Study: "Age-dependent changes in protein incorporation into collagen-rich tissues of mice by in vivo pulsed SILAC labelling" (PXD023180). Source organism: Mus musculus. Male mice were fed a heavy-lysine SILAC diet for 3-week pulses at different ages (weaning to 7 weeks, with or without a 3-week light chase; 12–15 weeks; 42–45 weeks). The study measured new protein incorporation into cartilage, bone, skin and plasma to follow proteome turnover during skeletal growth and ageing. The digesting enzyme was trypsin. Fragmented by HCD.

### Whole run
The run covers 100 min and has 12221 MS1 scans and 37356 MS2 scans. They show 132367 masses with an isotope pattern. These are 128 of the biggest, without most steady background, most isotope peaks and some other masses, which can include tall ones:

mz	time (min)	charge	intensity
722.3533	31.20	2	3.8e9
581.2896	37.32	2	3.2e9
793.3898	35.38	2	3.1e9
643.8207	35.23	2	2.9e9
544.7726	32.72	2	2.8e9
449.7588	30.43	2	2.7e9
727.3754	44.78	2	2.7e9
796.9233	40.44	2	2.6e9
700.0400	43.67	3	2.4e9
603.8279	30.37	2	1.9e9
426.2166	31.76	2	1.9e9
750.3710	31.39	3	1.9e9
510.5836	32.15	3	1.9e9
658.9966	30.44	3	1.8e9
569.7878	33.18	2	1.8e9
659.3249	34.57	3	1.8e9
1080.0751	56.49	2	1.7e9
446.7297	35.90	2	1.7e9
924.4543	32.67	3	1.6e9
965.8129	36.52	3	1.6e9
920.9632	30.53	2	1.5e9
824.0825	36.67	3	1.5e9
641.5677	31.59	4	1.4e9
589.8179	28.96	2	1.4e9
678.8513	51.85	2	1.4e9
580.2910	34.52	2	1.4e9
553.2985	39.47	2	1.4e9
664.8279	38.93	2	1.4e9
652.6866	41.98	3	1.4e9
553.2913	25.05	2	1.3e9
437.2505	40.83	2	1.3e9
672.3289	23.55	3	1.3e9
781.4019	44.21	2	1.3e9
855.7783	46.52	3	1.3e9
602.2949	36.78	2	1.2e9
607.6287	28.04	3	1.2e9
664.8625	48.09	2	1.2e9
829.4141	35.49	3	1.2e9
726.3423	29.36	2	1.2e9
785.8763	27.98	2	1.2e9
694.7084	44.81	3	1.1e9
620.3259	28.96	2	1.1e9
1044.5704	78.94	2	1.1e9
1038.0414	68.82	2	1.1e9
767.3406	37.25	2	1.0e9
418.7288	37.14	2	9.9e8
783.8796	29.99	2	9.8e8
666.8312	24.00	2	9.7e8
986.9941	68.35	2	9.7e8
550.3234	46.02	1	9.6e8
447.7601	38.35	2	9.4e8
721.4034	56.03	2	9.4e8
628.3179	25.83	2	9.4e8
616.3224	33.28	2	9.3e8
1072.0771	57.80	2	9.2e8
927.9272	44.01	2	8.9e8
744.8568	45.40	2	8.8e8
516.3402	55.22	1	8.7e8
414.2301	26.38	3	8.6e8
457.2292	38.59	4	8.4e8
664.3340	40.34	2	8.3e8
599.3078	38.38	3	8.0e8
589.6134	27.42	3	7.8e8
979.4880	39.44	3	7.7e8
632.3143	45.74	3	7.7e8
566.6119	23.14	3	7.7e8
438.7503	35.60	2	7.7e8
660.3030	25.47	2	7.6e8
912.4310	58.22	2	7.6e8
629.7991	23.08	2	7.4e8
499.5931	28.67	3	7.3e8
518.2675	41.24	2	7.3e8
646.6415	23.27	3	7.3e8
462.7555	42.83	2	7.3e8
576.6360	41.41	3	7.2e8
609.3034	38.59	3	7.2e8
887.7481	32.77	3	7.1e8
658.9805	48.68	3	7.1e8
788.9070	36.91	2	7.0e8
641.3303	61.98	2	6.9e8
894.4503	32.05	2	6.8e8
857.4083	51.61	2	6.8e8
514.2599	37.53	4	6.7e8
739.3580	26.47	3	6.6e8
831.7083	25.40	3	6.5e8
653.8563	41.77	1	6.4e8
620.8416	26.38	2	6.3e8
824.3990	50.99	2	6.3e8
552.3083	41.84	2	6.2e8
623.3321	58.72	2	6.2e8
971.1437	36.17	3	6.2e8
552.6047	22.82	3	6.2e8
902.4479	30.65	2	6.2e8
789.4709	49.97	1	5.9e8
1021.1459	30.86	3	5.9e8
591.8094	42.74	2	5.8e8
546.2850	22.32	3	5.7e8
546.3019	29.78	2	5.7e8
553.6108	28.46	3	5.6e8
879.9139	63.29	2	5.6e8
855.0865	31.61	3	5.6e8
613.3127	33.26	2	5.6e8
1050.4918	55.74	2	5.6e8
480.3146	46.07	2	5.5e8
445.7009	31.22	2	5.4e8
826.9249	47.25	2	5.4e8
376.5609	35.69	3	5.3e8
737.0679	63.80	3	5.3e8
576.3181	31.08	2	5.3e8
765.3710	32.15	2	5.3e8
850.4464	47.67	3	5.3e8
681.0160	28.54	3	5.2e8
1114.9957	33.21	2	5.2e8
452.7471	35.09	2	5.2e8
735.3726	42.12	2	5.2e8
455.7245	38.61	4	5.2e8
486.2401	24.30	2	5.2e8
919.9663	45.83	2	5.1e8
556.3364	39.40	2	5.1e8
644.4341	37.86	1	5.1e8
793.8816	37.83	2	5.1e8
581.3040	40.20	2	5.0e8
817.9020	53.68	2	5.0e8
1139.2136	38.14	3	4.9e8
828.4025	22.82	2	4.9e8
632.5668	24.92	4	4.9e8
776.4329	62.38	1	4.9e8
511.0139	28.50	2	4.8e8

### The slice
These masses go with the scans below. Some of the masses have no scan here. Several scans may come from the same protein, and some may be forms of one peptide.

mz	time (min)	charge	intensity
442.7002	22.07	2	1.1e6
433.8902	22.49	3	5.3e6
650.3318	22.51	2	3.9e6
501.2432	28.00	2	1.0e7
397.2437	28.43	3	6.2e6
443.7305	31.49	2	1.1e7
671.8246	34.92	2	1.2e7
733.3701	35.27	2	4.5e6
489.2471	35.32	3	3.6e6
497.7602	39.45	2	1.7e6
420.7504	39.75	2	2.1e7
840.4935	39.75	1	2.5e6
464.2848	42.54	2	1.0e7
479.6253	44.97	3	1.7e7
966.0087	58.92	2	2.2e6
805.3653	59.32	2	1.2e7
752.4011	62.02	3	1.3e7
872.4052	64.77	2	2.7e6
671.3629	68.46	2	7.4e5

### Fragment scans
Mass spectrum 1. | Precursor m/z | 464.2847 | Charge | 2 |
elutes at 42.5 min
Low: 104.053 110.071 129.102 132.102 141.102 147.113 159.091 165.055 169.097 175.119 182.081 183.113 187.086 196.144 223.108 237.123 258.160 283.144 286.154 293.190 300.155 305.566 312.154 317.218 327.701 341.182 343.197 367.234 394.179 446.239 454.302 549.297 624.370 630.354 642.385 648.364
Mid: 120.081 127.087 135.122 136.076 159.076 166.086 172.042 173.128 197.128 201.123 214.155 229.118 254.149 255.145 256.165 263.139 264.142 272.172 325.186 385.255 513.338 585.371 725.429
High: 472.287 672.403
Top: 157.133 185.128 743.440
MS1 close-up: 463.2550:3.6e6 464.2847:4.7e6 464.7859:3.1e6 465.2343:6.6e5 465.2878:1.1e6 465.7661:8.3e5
Shortlist:
1) ALASISLPR	99%
Source protein: Myeloperoxidase (Mpo, P11247)
What each peak is: 157.133 (a_2), 159.076 (internal AS), 173.128 (internal SI-CO), 175.119 (y_1), 183.113 (internal SI-H2O), 185.128 (b_2), 201.123 (internal SI), 255.145 (y_2-NH3), 256.165 (b_3), 272.172 (y_2), 293.190 (y_5++), 325.186 (b_4-H2O), 327.701 (y_6-H2O++), 343.197 (b_4), 385.255 (y_3), 472.287 (y_4), 585.371 (y_5), 672.403 (y_6), 725.429 (y_7-H2O), 743.440 (y_7)

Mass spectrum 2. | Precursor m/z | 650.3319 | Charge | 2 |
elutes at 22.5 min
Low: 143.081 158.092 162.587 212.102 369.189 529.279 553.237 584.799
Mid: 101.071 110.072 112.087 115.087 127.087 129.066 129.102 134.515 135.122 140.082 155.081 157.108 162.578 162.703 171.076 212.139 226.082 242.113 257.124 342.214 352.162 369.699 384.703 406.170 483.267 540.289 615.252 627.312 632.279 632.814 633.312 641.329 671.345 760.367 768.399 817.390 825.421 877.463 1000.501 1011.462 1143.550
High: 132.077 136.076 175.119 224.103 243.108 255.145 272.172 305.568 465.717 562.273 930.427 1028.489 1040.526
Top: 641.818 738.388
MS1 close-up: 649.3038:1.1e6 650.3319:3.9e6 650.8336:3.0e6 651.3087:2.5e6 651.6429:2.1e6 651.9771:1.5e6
Shortlist:
1) NQYRPTGPNPR	99%
Source protein: Myeloperoxidase (Mpo, P11247)
What each peak is: 101.071 (imm. Q), 112.087 (imm. R-NH3), 127.087 (internal GP-CO), 136.076 (imm. Y), 155.081 (internal GP), 157.108 (y_1-H2O), 158.092 (y_1-NH3), 175.119 (y_1), 212.102 (internal PN), 226.082 (b_2-NH3), 243.108 (b_2), 255.145 (y_2-NH3), 272.172 (y_2), 369.189 (y_3-NH3), 369.699 (y_7++), 406.170 (b_3), 483.267 (y_4), 529.279 (y_9++), 540.289 (y_5), 562.273 (b_4), 584.799 (y_10-NH3++), 641.818 (precursor-NH3++), 738.388 (y_7), 760.367 (b_6), 817.390 (b_7), 877.463 (y_8-NH3), 1000.501 (a_9), 1011.462 (b_9-NH3), 1028.489 (b_9), 1040.526 (y_9-NH3)

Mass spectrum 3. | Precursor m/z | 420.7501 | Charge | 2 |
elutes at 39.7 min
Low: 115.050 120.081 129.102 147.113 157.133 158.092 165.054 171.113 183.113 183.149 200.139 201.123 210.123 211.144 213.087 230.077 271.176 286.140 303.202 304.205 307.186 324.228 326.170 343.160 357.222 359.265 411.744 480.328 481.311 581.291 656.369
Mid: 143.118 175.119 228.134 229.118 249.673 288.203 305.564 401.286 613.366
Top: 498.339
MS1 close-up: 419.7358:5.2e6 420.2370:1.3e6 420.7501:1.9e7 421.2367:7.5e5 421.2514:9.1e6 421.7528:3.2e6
Shortlist:
1) GGIDPILR	99%
Source protein: Myeloperoxidase (Mpo, P11247) (or a close relative)
What each peak is: 115.050 (b_2), 143.118 (internal GI-CO), 158.092 (y_1-NH3), 171.113 (internal GI), 175.119 (y_1), 183.149 (internal PI-CO), 200.139 (a_3), 201.123 (internal ID-CO), 210.123 (b_3-H2O), 211.144 (internal PI), 213.087 (internal DP), 228.134 (b_3), 229.118 (internal ID), 249.673 (y_4++), 271.176 (y_2-NH3), 286.140 (internal GID), 288.203 (y_2), 307.186 (y_5++), 324.228 (internal PIL), 326.170 (internal IDP), 343.160 (b_4), 401.286 (y_3), 411.744 (precursor-H2O++), 480.328 (y_4-H2O), 481.311 (y_4-NH3), 498.339 (y_4), 613.366 (y_5)

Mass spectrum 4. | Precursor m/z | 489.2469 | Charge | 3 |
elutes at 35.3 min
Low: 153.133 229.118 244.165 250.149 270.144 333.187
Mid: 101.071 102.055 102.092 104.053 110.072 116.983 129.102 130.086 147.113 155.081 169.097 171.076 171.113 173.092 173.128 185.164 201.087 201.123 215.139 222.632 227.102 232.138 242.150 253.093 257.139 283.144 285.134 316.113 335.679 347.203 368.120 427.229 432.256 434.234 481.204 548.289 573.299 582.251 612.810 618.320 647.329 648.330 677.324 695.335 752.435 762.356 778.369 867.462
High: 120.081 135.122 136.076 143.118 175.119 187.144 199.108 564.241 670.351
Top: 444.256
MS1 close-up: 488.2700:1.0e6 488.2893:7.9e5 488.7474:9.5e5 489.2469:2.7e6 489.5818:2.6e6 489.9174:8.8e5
Shortlist:
1) DHDITLTPEPATR	99%
Source protein: Myeloperoxidase (Mpo, P11247)
What each peak is: 102.055 (imm. E), 110.072 (imm. H), 175.119 (y_1), 222.632 (y_4++), 253.093 (b_2), 270.144 (internal PAT), 335.679 (y_6++), 347.203 (y_3), 368.120 (b_3), 427.229 (y_4-NH3), 434.234 (y_8-NH3++), 444.256 (y_4), 481.204 (b_4), 564.241 (b_5-H2O), 573.299 (y_5), 582.251 (b_5), 670.351 (y_6), 677.324 (b_6-H2O), 695.335 (b_6), 778.369 (b_7-H2O), 867.462 (y_8-NH3)

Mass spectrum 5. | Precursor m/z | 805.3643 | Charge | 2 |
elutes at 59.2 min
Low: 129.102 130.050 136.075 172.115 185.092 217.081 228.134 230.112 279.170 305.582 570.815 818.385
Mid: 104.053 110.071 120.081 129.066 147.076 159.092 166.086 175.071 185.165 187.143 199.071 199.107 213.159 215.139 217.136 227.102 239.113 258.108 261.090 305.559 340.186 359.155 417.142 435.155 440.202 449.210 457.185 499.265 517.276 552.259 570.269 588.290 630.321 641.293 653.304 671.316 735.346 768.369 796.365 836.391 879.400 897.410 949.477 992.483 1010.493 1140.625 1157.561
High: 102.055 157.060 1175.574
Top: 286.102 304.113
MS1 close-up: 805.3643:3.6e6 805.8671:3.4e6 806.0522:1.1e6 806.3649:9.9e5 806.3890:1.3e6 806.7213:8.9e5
Shortlist:
1) SSEMPELTSMHTLF	99%
Source protein: Myeloperoxidase (Mpo, P11247)
What each peak is: 102.055 (imm. E), 104.053 (imm. M), 110.071 (imm. H), 120.081 (imm. F), 147.076 (a_2), 157.060 (b_2-H2O), 166.086 (y_1), 175.071 (b_2), 187.143 (internal LT-CO), 199.071 (internal SE-H2O), 199.107 (internal PE-CO), 215.139 (internal LT), 217.081 (internal SE), 227.102 (internal PE), 239.113 (internal HT), 261.090 (internal EM), 279.170 (y_2), 286.102 (b_3-H2O), 304.113 (b_3), 340.186 (internal PEL), 417.142 (b_4-H2O), 435.155 (b_4), 457.185 (internal TSMH), 499.265 (y_4-H2O), 517.276 (y_4), 588.290 (y_10++), 735.346 (y_6), 796.365 (precursor-H2O++), 818.385 (y_7-H2O), 836.391 (y_7), 949.477 (y_8), 1157.561 (y_10-H2O), 1175.574 (y_10)

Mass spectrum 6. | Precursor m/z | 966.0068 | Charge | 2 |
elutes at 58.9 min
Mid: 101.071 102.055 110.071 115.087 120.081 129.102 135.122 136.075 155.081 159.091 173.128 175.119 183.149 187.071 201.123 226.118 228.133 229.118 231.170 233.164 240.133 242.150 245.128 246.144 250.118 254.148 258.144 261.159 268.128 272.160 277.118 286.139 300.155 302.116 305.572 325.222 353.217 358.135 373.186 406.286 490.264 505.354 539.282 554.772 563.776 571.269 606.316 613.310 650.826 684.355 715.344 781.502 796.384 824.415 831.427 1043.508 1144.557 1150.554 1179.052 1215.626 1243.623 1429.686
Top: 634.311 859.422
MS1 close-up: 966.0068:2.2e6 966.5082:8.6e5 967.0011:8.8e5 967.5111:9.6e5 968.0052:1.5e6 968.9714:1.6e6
Shortlist:
1) RFC[Carbamidomethyl]GLPQPSTVGELGTVL	90%
Source protein: Myeloperoxidase (Mpo, P11247)
What each peak is: 101.071 (imm. Q), 102.055 (imm. E), 120.081 (imm. F), 231.170 (y_2), 240.133 (internal TVG-H2O), 254.148 (internal LGT-H2O), 258.144 (internal TVG), 268.128 (internal PST-H2O), 272.160 (internal LGT), 286.139 (internal PST), 300.155 (internal GEL), 563.776 (b_10-H2O++), 571.269 (internal PSTVGE), 606.316 (a_5), 613.310 (b_11-H2O++), 634.311 (b_5), 650.826 (b_12++), 715.344 (b_13++), 831.427 (a_7), 859.422 (b_7), 1043.508 (b_9), 1144.557 (b_10), 1215.626 (a_11), 1243.623 (b_11), 1429.686 (b_13)

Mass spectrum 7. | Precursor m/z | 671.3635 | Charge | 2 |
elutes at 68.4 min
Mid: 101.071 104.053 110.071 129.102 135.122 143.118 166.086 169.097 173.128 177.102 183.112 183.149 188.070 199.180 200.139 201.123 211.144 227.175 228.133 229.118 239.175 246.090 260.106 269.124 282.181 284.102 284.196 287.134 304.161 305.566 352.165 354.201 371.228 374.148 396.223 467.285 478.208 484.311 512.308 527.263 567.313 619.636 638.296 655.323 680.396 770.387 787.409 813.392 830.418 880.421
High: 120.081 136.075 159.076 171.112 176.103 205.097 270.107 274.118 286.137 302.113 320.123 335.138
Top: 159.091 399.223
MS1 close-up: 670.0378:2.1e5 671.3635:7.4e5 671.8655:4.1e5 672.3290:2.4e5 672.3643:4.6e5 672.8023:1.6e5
Shortlist:
1) IGLDLPALNMQR[Deamidated]	90%
Source protein: Myeloperoxidase (Mpo, P11247)
What each peak is: 101.071 (imm. Q), 104.053 (imm. M), 143.118 (a_2), 159.076 (y_1-NH3), 171.112 (b_2), 176.103 (y_1), 282.181 (internal LPA), 284.196 (b_3), 286.137 (internal GLD), 287.134 (y_2-NH3), 304.161 (y_2), 371.228 (a_4), 374.148 (internal NMQ), 396.223 (internal PALN), 399.223 (b_4), 484.311 (a_5), 512.308 (b_5), 527.263 (internal PALNM), 655.323 (internal PALNMQ), 680.396 (b_7), 813.392 (y_7-NH3), 830.418 (y_7)

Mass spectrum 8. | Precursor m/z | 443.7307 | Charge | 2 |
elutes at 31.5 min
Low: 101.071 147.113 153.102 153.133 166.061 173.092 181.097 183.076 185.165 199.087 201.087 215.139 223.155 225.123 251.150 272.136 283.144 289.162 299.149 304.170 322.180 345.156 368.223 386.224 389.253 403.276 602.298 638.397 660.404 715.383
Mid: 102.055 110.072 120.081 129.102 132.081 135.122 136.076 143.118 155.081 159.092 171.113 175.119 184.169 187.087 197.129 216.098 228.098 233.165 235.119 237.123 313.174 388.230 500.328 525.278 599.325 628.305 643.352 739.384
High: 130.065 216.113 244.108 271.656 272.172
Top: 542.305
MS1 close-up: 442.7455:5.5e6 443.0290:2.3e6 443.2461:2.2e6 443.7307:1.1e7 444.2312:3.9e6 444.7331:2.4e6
Shortlist:
1) GWTPGVNR	95%
Source protein: Myeloperoxidase (Mpo, P11247)
What each peak is: 155.081 (internal PG), 159.092 (imm. W), 175.119 (y_1), 216.113 (a_2), 244.108 (b_2), 271.656 (y_5++), 272.136 (y_2-NH3), 289.162 (y_2), 313.174 (y_6-H2O++), 322.180 (y_6++), 345.156 (b_3), 388.230 (y_3), 525.278 (y_5-NH3), 542.305 (y_5), 643.352 (y_6)

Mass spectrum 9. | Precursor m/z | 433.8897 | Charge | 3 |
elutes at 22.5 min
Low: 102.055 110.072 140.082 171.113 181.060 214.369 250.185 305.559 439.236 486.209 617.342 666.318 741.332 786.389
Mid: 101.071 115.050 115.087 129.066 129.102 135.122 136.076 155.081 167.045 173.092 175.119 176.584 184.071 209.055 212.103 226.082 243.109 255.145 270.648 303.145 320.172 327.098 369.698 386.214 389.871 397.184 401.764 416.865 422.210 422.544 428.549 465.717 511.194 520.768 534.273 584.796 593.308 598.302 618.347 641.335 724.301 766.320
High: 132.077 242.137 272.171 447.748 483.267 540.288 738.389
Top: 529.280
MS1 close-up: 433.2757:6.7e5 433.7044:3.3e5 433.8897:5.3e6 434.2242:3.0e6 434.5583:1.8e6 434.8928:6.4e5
Same neutral mass as scan 2, at another charge and at about the same time. The peaks in common include scan 2's b_2, y_1, y_2, y_4, y_5, y_7, y_7++ and y_9++.
Shortlist:
1) NQYRPTGPNPR	99%
Source protein: Myeloperoxidase (Mpo, P11247)
What each peak is: 101.071 (imm. Q), 136.076 (imm. Y), 155.081 (internal GP), 175.119 (y_1), 212.103 (internal PN), 226.082 (b_2-NH3), 242.137 (y_4++), 243.109 (b_2), 255.145 (y_2-NH3), 270.648 (y_5++), 272.171 (y_2), 320.172 (internal YR), 369.698 (y_7++), 386.214 (y_3), 439.236 (y_8-NH3++), 447.748 (y_8++), 483.267 (y_4), 520.768 (y_9-NH3++), 529.280 (y_9++), 540.288 (y_5), 584.796 (y_10-NH3++), 593.308 (y_10++), 641.335 (y_6), 738.389 (y_7)

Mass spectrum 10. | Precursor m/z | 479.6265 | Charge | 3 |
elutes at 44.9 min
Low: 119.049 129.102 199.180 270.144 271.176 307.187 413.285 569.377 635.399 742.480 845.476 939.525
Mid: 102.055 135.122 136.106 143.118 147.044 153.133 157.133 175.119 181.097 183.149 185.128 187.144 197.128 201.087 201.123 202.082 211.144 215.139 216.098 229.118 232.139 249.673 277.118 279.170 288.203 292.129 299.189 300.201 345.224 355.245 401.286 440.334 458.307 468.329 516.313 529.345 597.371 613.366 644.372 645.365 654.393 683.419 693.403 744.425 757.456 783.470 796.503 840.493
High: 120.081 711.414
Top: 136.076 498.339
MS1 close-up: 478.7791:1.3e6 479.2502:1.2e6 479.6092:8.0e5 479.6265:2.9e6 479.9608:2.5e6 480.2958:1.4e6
Compared with scan 3, the neutral mass is about 596.37 Da heavier. Recurring here: that scan's y_1, y_2, y_3, y_4, y_4++, y_5 and y_5++. Shifted by that mass: scan 3's b_2 to 711.414 (b_7 here), b_4 to 939.525 (b_9 here).
Shortlist:
1) RVVLEGGIDPILR	99%
Source protein: Myeloperoxidase (Mpo, P11247)
What each peak is: 102.055 (imm. E), 120.081 (b_2-NH3++), 175.119 (y_1), 183.149 (internal PI-CO), 201.123 (internal ID-CO), 211.144 (internal PI), 229.118 (internal ID), 249.673 (y_4++), 271.176 (y_2-NH3), 288.203 (y_2), 299.189 (b_5++), 307.187 (y_5++), 355.245 (b_3), 401.286 (y_3), 440.334 (a_4), 468.329 (b_4), 498.339 (y_4), 569.377 (a_5), 597.371 (b_5), 613.366 (y_5), 654.393 (b_6), 683.419 (a_7), 693.403 (b_7-H2O), 711.414 (b_7), 783.470 (y_7), 840.493 (y_8), 939.525 (b_9)

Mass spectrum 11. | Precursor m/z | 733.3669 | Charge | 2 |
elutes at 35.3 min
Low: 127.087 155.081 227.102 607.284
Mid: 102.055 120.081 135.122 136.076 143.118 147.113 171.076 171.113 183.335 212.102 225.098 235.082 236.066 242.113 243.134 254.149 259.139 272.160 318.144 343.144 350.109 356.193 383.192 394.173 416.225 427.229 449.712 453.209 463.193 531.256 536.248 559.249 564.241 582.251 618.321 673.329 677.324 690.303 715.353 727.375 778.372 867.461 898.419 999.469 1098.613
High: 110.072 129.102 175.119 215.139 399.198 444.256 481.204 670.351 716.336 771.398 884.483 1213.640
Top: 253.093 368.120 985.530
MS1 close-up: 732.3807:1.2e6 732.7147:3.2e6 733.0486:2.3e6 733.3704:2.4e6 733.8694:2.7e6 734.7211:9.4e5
Same neutral mass as scan 4, at another charge and at about the same time. Recurring here: that scan's b_2, b_3, b_4, b_5, y_1, y_4 and y_6.
Shortlist:
1) DHDITLTPEPATR	99%
Source protein: Myeloperoxidase (Mpo, P11247)
What each peak is: 102.055 (imm. E), 110.072 (imm. H), 175.119 (y_1), 215.139 (internal IT), 225.098 (a_2), 227.102 (internal PE), 235.082 (b_2-H2O), 253.093 (b_2), 259.139 (y_2-NH3), 350.109 (b_3-H2O), 368.120 (b_3), 427.229 (y_4-NH3), 444.256 (y_4), 453.209 (a_4), 463.193 (b_4-H2O), 481.204 (b_4), 564.241 (b_5-H2O), 582.251 (b_5), 670.351 (y_6), 677.324 (b_6-H2O), 771.398 (y_7), 778.372 (b_7-H2O), 867.461 (y_8-NH3), 884.483 (y_8), 985.530 (y_9), 1098.613 (y_10), 1213.640 (y_11)

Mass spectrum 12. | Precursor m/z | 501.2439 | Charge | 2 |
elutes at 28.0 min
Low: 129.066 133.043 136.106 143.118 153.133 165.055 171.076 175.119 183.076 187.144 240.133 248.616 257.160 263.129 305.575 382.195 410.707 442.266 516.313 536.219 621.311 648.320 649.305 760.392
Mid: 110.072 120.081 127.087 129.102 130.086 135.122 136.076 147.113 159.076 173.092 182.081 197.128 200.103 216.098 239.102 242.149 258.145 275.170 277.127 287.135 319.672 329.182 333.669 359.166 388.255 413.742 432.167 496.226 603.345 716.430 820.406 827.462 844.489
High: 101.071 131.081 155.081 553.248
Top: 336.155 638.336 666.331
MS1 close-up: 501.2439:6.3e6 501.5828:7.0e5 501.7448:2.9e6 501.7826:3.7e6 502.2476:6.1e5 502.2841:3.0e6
Shortlist:
1) SRDHGLPGY	99%
Source protein: Myeloperoxidase (Mpo, P11247) (or a close relative)
What each peak is: 110.072 (imm. H), 127.087 (internal PG-CO), 136.076 (imm. Y), 155.081 (internal PG), 182.081 (y_1), 239.102 (y_2), 248.616 (b_4++), 277.127 (b_5++), 333.669 (b_6++), 336.155 (y_3), 359.166 (b_3), 382.195 (b_7++), 410.707 (b_8++), 496.226 (b_4), 536.219 (b_5-NH3), 553.248 (b_5), 638.336 (a_6), 648.320 (b_6-H2O), 649.305 (b_6-NH3), 666.331 (b_6), 820.406 (b_8)

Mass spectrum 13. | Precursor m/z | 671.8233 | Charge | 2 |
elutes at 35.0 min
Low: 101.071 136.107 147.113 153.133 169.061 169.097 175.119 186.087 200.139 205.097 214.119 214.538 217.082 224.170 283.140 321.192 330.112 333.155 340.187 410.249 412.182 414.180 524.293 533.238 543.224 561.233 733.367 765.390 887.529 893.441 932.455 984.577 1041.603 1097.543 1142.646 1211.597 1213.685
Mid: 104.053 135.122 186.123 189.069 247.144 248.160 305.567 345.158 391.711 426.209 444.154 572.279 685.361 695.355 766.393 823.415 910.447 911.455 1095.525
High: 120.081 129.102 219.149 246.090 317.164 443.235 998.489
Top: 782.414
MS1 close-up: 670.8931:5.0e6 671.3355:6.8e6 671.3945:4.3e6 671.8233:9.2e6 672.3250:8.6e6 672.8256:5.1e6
Shortlist:
1) MGGVSEPLEPNGR	99%
Source protein: Myeloperoxidase (Mpo, P11247)
What each peak is: 104.053 (imm. M), 175.119 (y_1), 189.069 (b_2), 214.119 (internal GGV), 217.082 (internal SE), 246.090 (b_3), 317.164 (a_4), 340.187 (internal EPL), 345.158 (b_4), 391.711 (y_7++), 414.180 (b_5-H2O), 426.209 (y_4-NH3), 443.235 (y_4), 533.238 (a_6), 543.224 (b_6-H2O), 561.233 (b_6), 572.279 (y_5), 685.361 (y_6), 765.390 (y_7-NH3), 782.414 (y_7), 893.441 (y_8-H2O), 911.455 (y_8), 998.489 (y_9), 1211.597 (y_12)

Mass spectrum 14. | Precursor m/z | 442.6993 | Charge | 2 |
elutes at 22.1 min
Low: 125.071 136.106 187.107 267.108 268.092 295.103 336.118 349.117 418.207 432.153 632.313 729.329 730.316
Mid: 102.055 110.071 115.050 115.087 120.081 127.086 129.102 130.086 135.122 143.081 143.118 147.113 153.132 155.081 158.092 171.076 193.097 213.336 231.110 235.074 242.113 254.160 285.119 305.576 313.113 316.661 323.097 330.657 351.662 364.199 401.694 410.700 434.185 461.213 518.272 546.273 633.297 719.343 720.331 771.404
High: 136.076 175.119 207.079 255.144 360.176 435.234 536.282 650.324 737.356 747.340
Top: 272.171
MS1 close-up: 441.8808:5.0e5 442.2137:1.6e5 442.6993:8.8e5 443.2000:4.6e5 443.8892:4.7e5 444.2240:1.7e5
Shortlist:
1) M[Oxidation]SNTYPR	99%
Source protein: Myeloperoxidase (Mpo, P11247)
What each peak is: 136.076 (imm. Y), 158.092 (y_1-NH3), 171.076 (b_2-CH4SO), 175.119 (y_1), 207.079 (a_2), 235.074 (b_2), 254.160 (y_2-H2O), 255.144 (y_2-NH3), 272.171 (y_2), 285.119 (b_3-CH4SO), 316.661 (y_5-H2O++), 349.117 (b_3), 360.176 (y_6-H2O++), 410.700 (precursor-CH4SO++), 418.207 (y_3-NH3), 432.153 (b_4-H2O), 434.185 (precursor-NH3++), 435.234 (y_3), 518.272 (y_4-H2O), 536.282 (y_4), 632.313 (y_5-H2O), 633.297 (y_5-NH3), 650.324 (y_5), 719.343 (y_6-H2O), 720.331 (y_6-NH3), 737.356 (y_6)

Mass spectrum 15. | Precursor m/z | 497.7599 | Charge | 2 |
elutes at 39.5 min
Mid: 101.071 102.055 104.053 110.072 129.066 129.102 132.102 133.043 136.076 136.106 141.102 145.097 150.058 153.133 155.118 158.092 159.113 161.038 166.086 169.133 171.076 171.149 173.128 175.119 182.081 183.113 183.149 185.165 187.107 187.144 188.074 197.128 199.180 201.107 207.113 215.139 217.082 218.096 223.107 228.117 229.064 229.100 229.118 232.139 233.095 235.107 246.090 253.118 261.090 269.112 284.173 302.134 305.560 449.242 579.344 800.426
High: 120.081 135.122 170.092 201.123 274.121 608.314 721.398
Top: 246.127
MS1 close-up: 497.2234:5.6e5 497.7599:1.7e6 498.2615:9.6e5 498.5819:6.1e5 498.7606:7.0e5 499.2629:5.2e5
Shortlist:
1) C[Carbamidomethyl]LIGTQFR	45%
2) something else	55%
Source protein: Myeloperoxidase (Mpo, P11247), if the peptide is right
What each peak is: 101.071 (imm. Q), 120.081 (imm. F), 133.043 (a_1), 158.092 (y_1-NH3), 175.119 (y_1), 246.127 (a_2), 274.121 (b_2), 608.314 (y_5), 721.398 (y_6)

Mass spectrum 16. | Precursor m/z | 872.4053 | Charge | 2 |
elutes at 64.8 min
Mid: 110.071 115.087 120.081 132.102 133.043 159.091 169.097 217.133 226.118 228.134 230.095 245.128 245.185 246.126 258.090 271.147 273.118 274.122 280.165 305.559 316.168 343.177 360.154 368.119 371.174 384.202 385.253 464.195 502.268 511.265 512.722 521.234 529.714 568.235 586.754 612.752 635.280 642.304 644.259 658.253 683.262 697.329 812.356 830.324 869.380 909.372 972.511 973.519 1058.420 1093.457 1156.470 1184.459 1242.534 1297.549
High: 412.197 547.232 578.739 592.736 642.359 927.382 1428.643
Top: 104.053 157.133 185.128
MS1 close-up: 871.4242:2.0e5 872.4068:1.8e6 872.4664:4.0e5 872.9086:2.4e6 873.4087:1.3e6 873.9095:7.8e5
Shortlist:
1) ALMPFDSLHDDPC[Carbamidomethyl]LL	75%
2) something else	25%
Source protein: Myeloperoxidase (Mpo, P11247), if the peptide is right
What each peak is: 104.053 (imm. M), 110.071 (imm. H), 120.081 (imm. F), 132.102 (y_1), 133.043 (imm. C(cam)), 157.133 (a_2), 185.128 (b_2), 245.185 (y_2), 316.168 (b_3), 360.154 (internal PFD), 368.119 (internal HDD), 371.174 (internal PC[Carbamidomethyl]L), 502.268 (y_4), 697.329 (internal PFDSLH), 869.380 (y_7), 1242.534 (b_11), 1428.643 (y_12)

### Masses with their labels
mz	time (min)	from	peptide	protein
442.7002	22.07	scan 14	M[Oxidation]SNTYPR	Mpo
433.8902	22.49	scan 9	NQYRPTGPNPR	Mpo
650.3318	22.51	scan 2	NQYRPTGPNPR	Mpo
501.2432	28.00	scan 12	SRDHGLPGY	Mpo (or a close relative)
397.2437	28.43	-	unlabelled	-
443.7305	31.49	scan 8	GWTPGVNR	Mpo
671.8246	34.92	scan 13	MGGVSEPLEPNGR	Mpo
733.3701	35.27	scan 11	DHDITLTPEPATR	Mpo
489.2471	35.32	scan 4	DHDITLTPEPATR	Mpo
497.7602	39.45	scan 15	C[Carbamidomethyl]LIGTQFR (only a guess)	Mpo, if the peptide is right
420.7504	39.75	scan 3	GGIDPILR	Mpo (or a close relative)
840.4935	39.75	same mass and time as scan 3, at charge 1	GGIDPILR	Mpo (or a close relative)
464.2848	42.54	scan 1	ALASISLPR	Mpo
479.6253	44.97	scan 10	RVVLEGGIDPILR	Mpo
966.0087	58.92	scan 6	RFC[Carbamidomethyl]GLPQPSTVGELGTVL	Mpo
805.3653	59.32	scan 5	SSEMPELTSMHTLF	Mpo
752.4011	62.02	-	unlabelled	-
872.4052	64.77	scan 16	ALMPFDSLHDDPC[Carbamidomethyl]LL (uncertain)	Mpo, if the peptide is right
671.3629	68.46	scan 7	IGLDLPALNMQR[Deamidated]	Mpo

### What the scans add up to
- Scans 1, 2, 3, 4, 5, 6, 7, 8, 9, 10, 11, 12, 13 and 14: 12 peptides of Myeloperoxidase (Mpo, P11247). These scans cover residues 186-193, 234-246, 380-393, 488-498, 510-522, 553-573, 578-595, 618-630, 667-675 and 693-699 of its 718 residues. 2 of the peptides could also come from a close relative. Scans 15 and 16 may belong here too.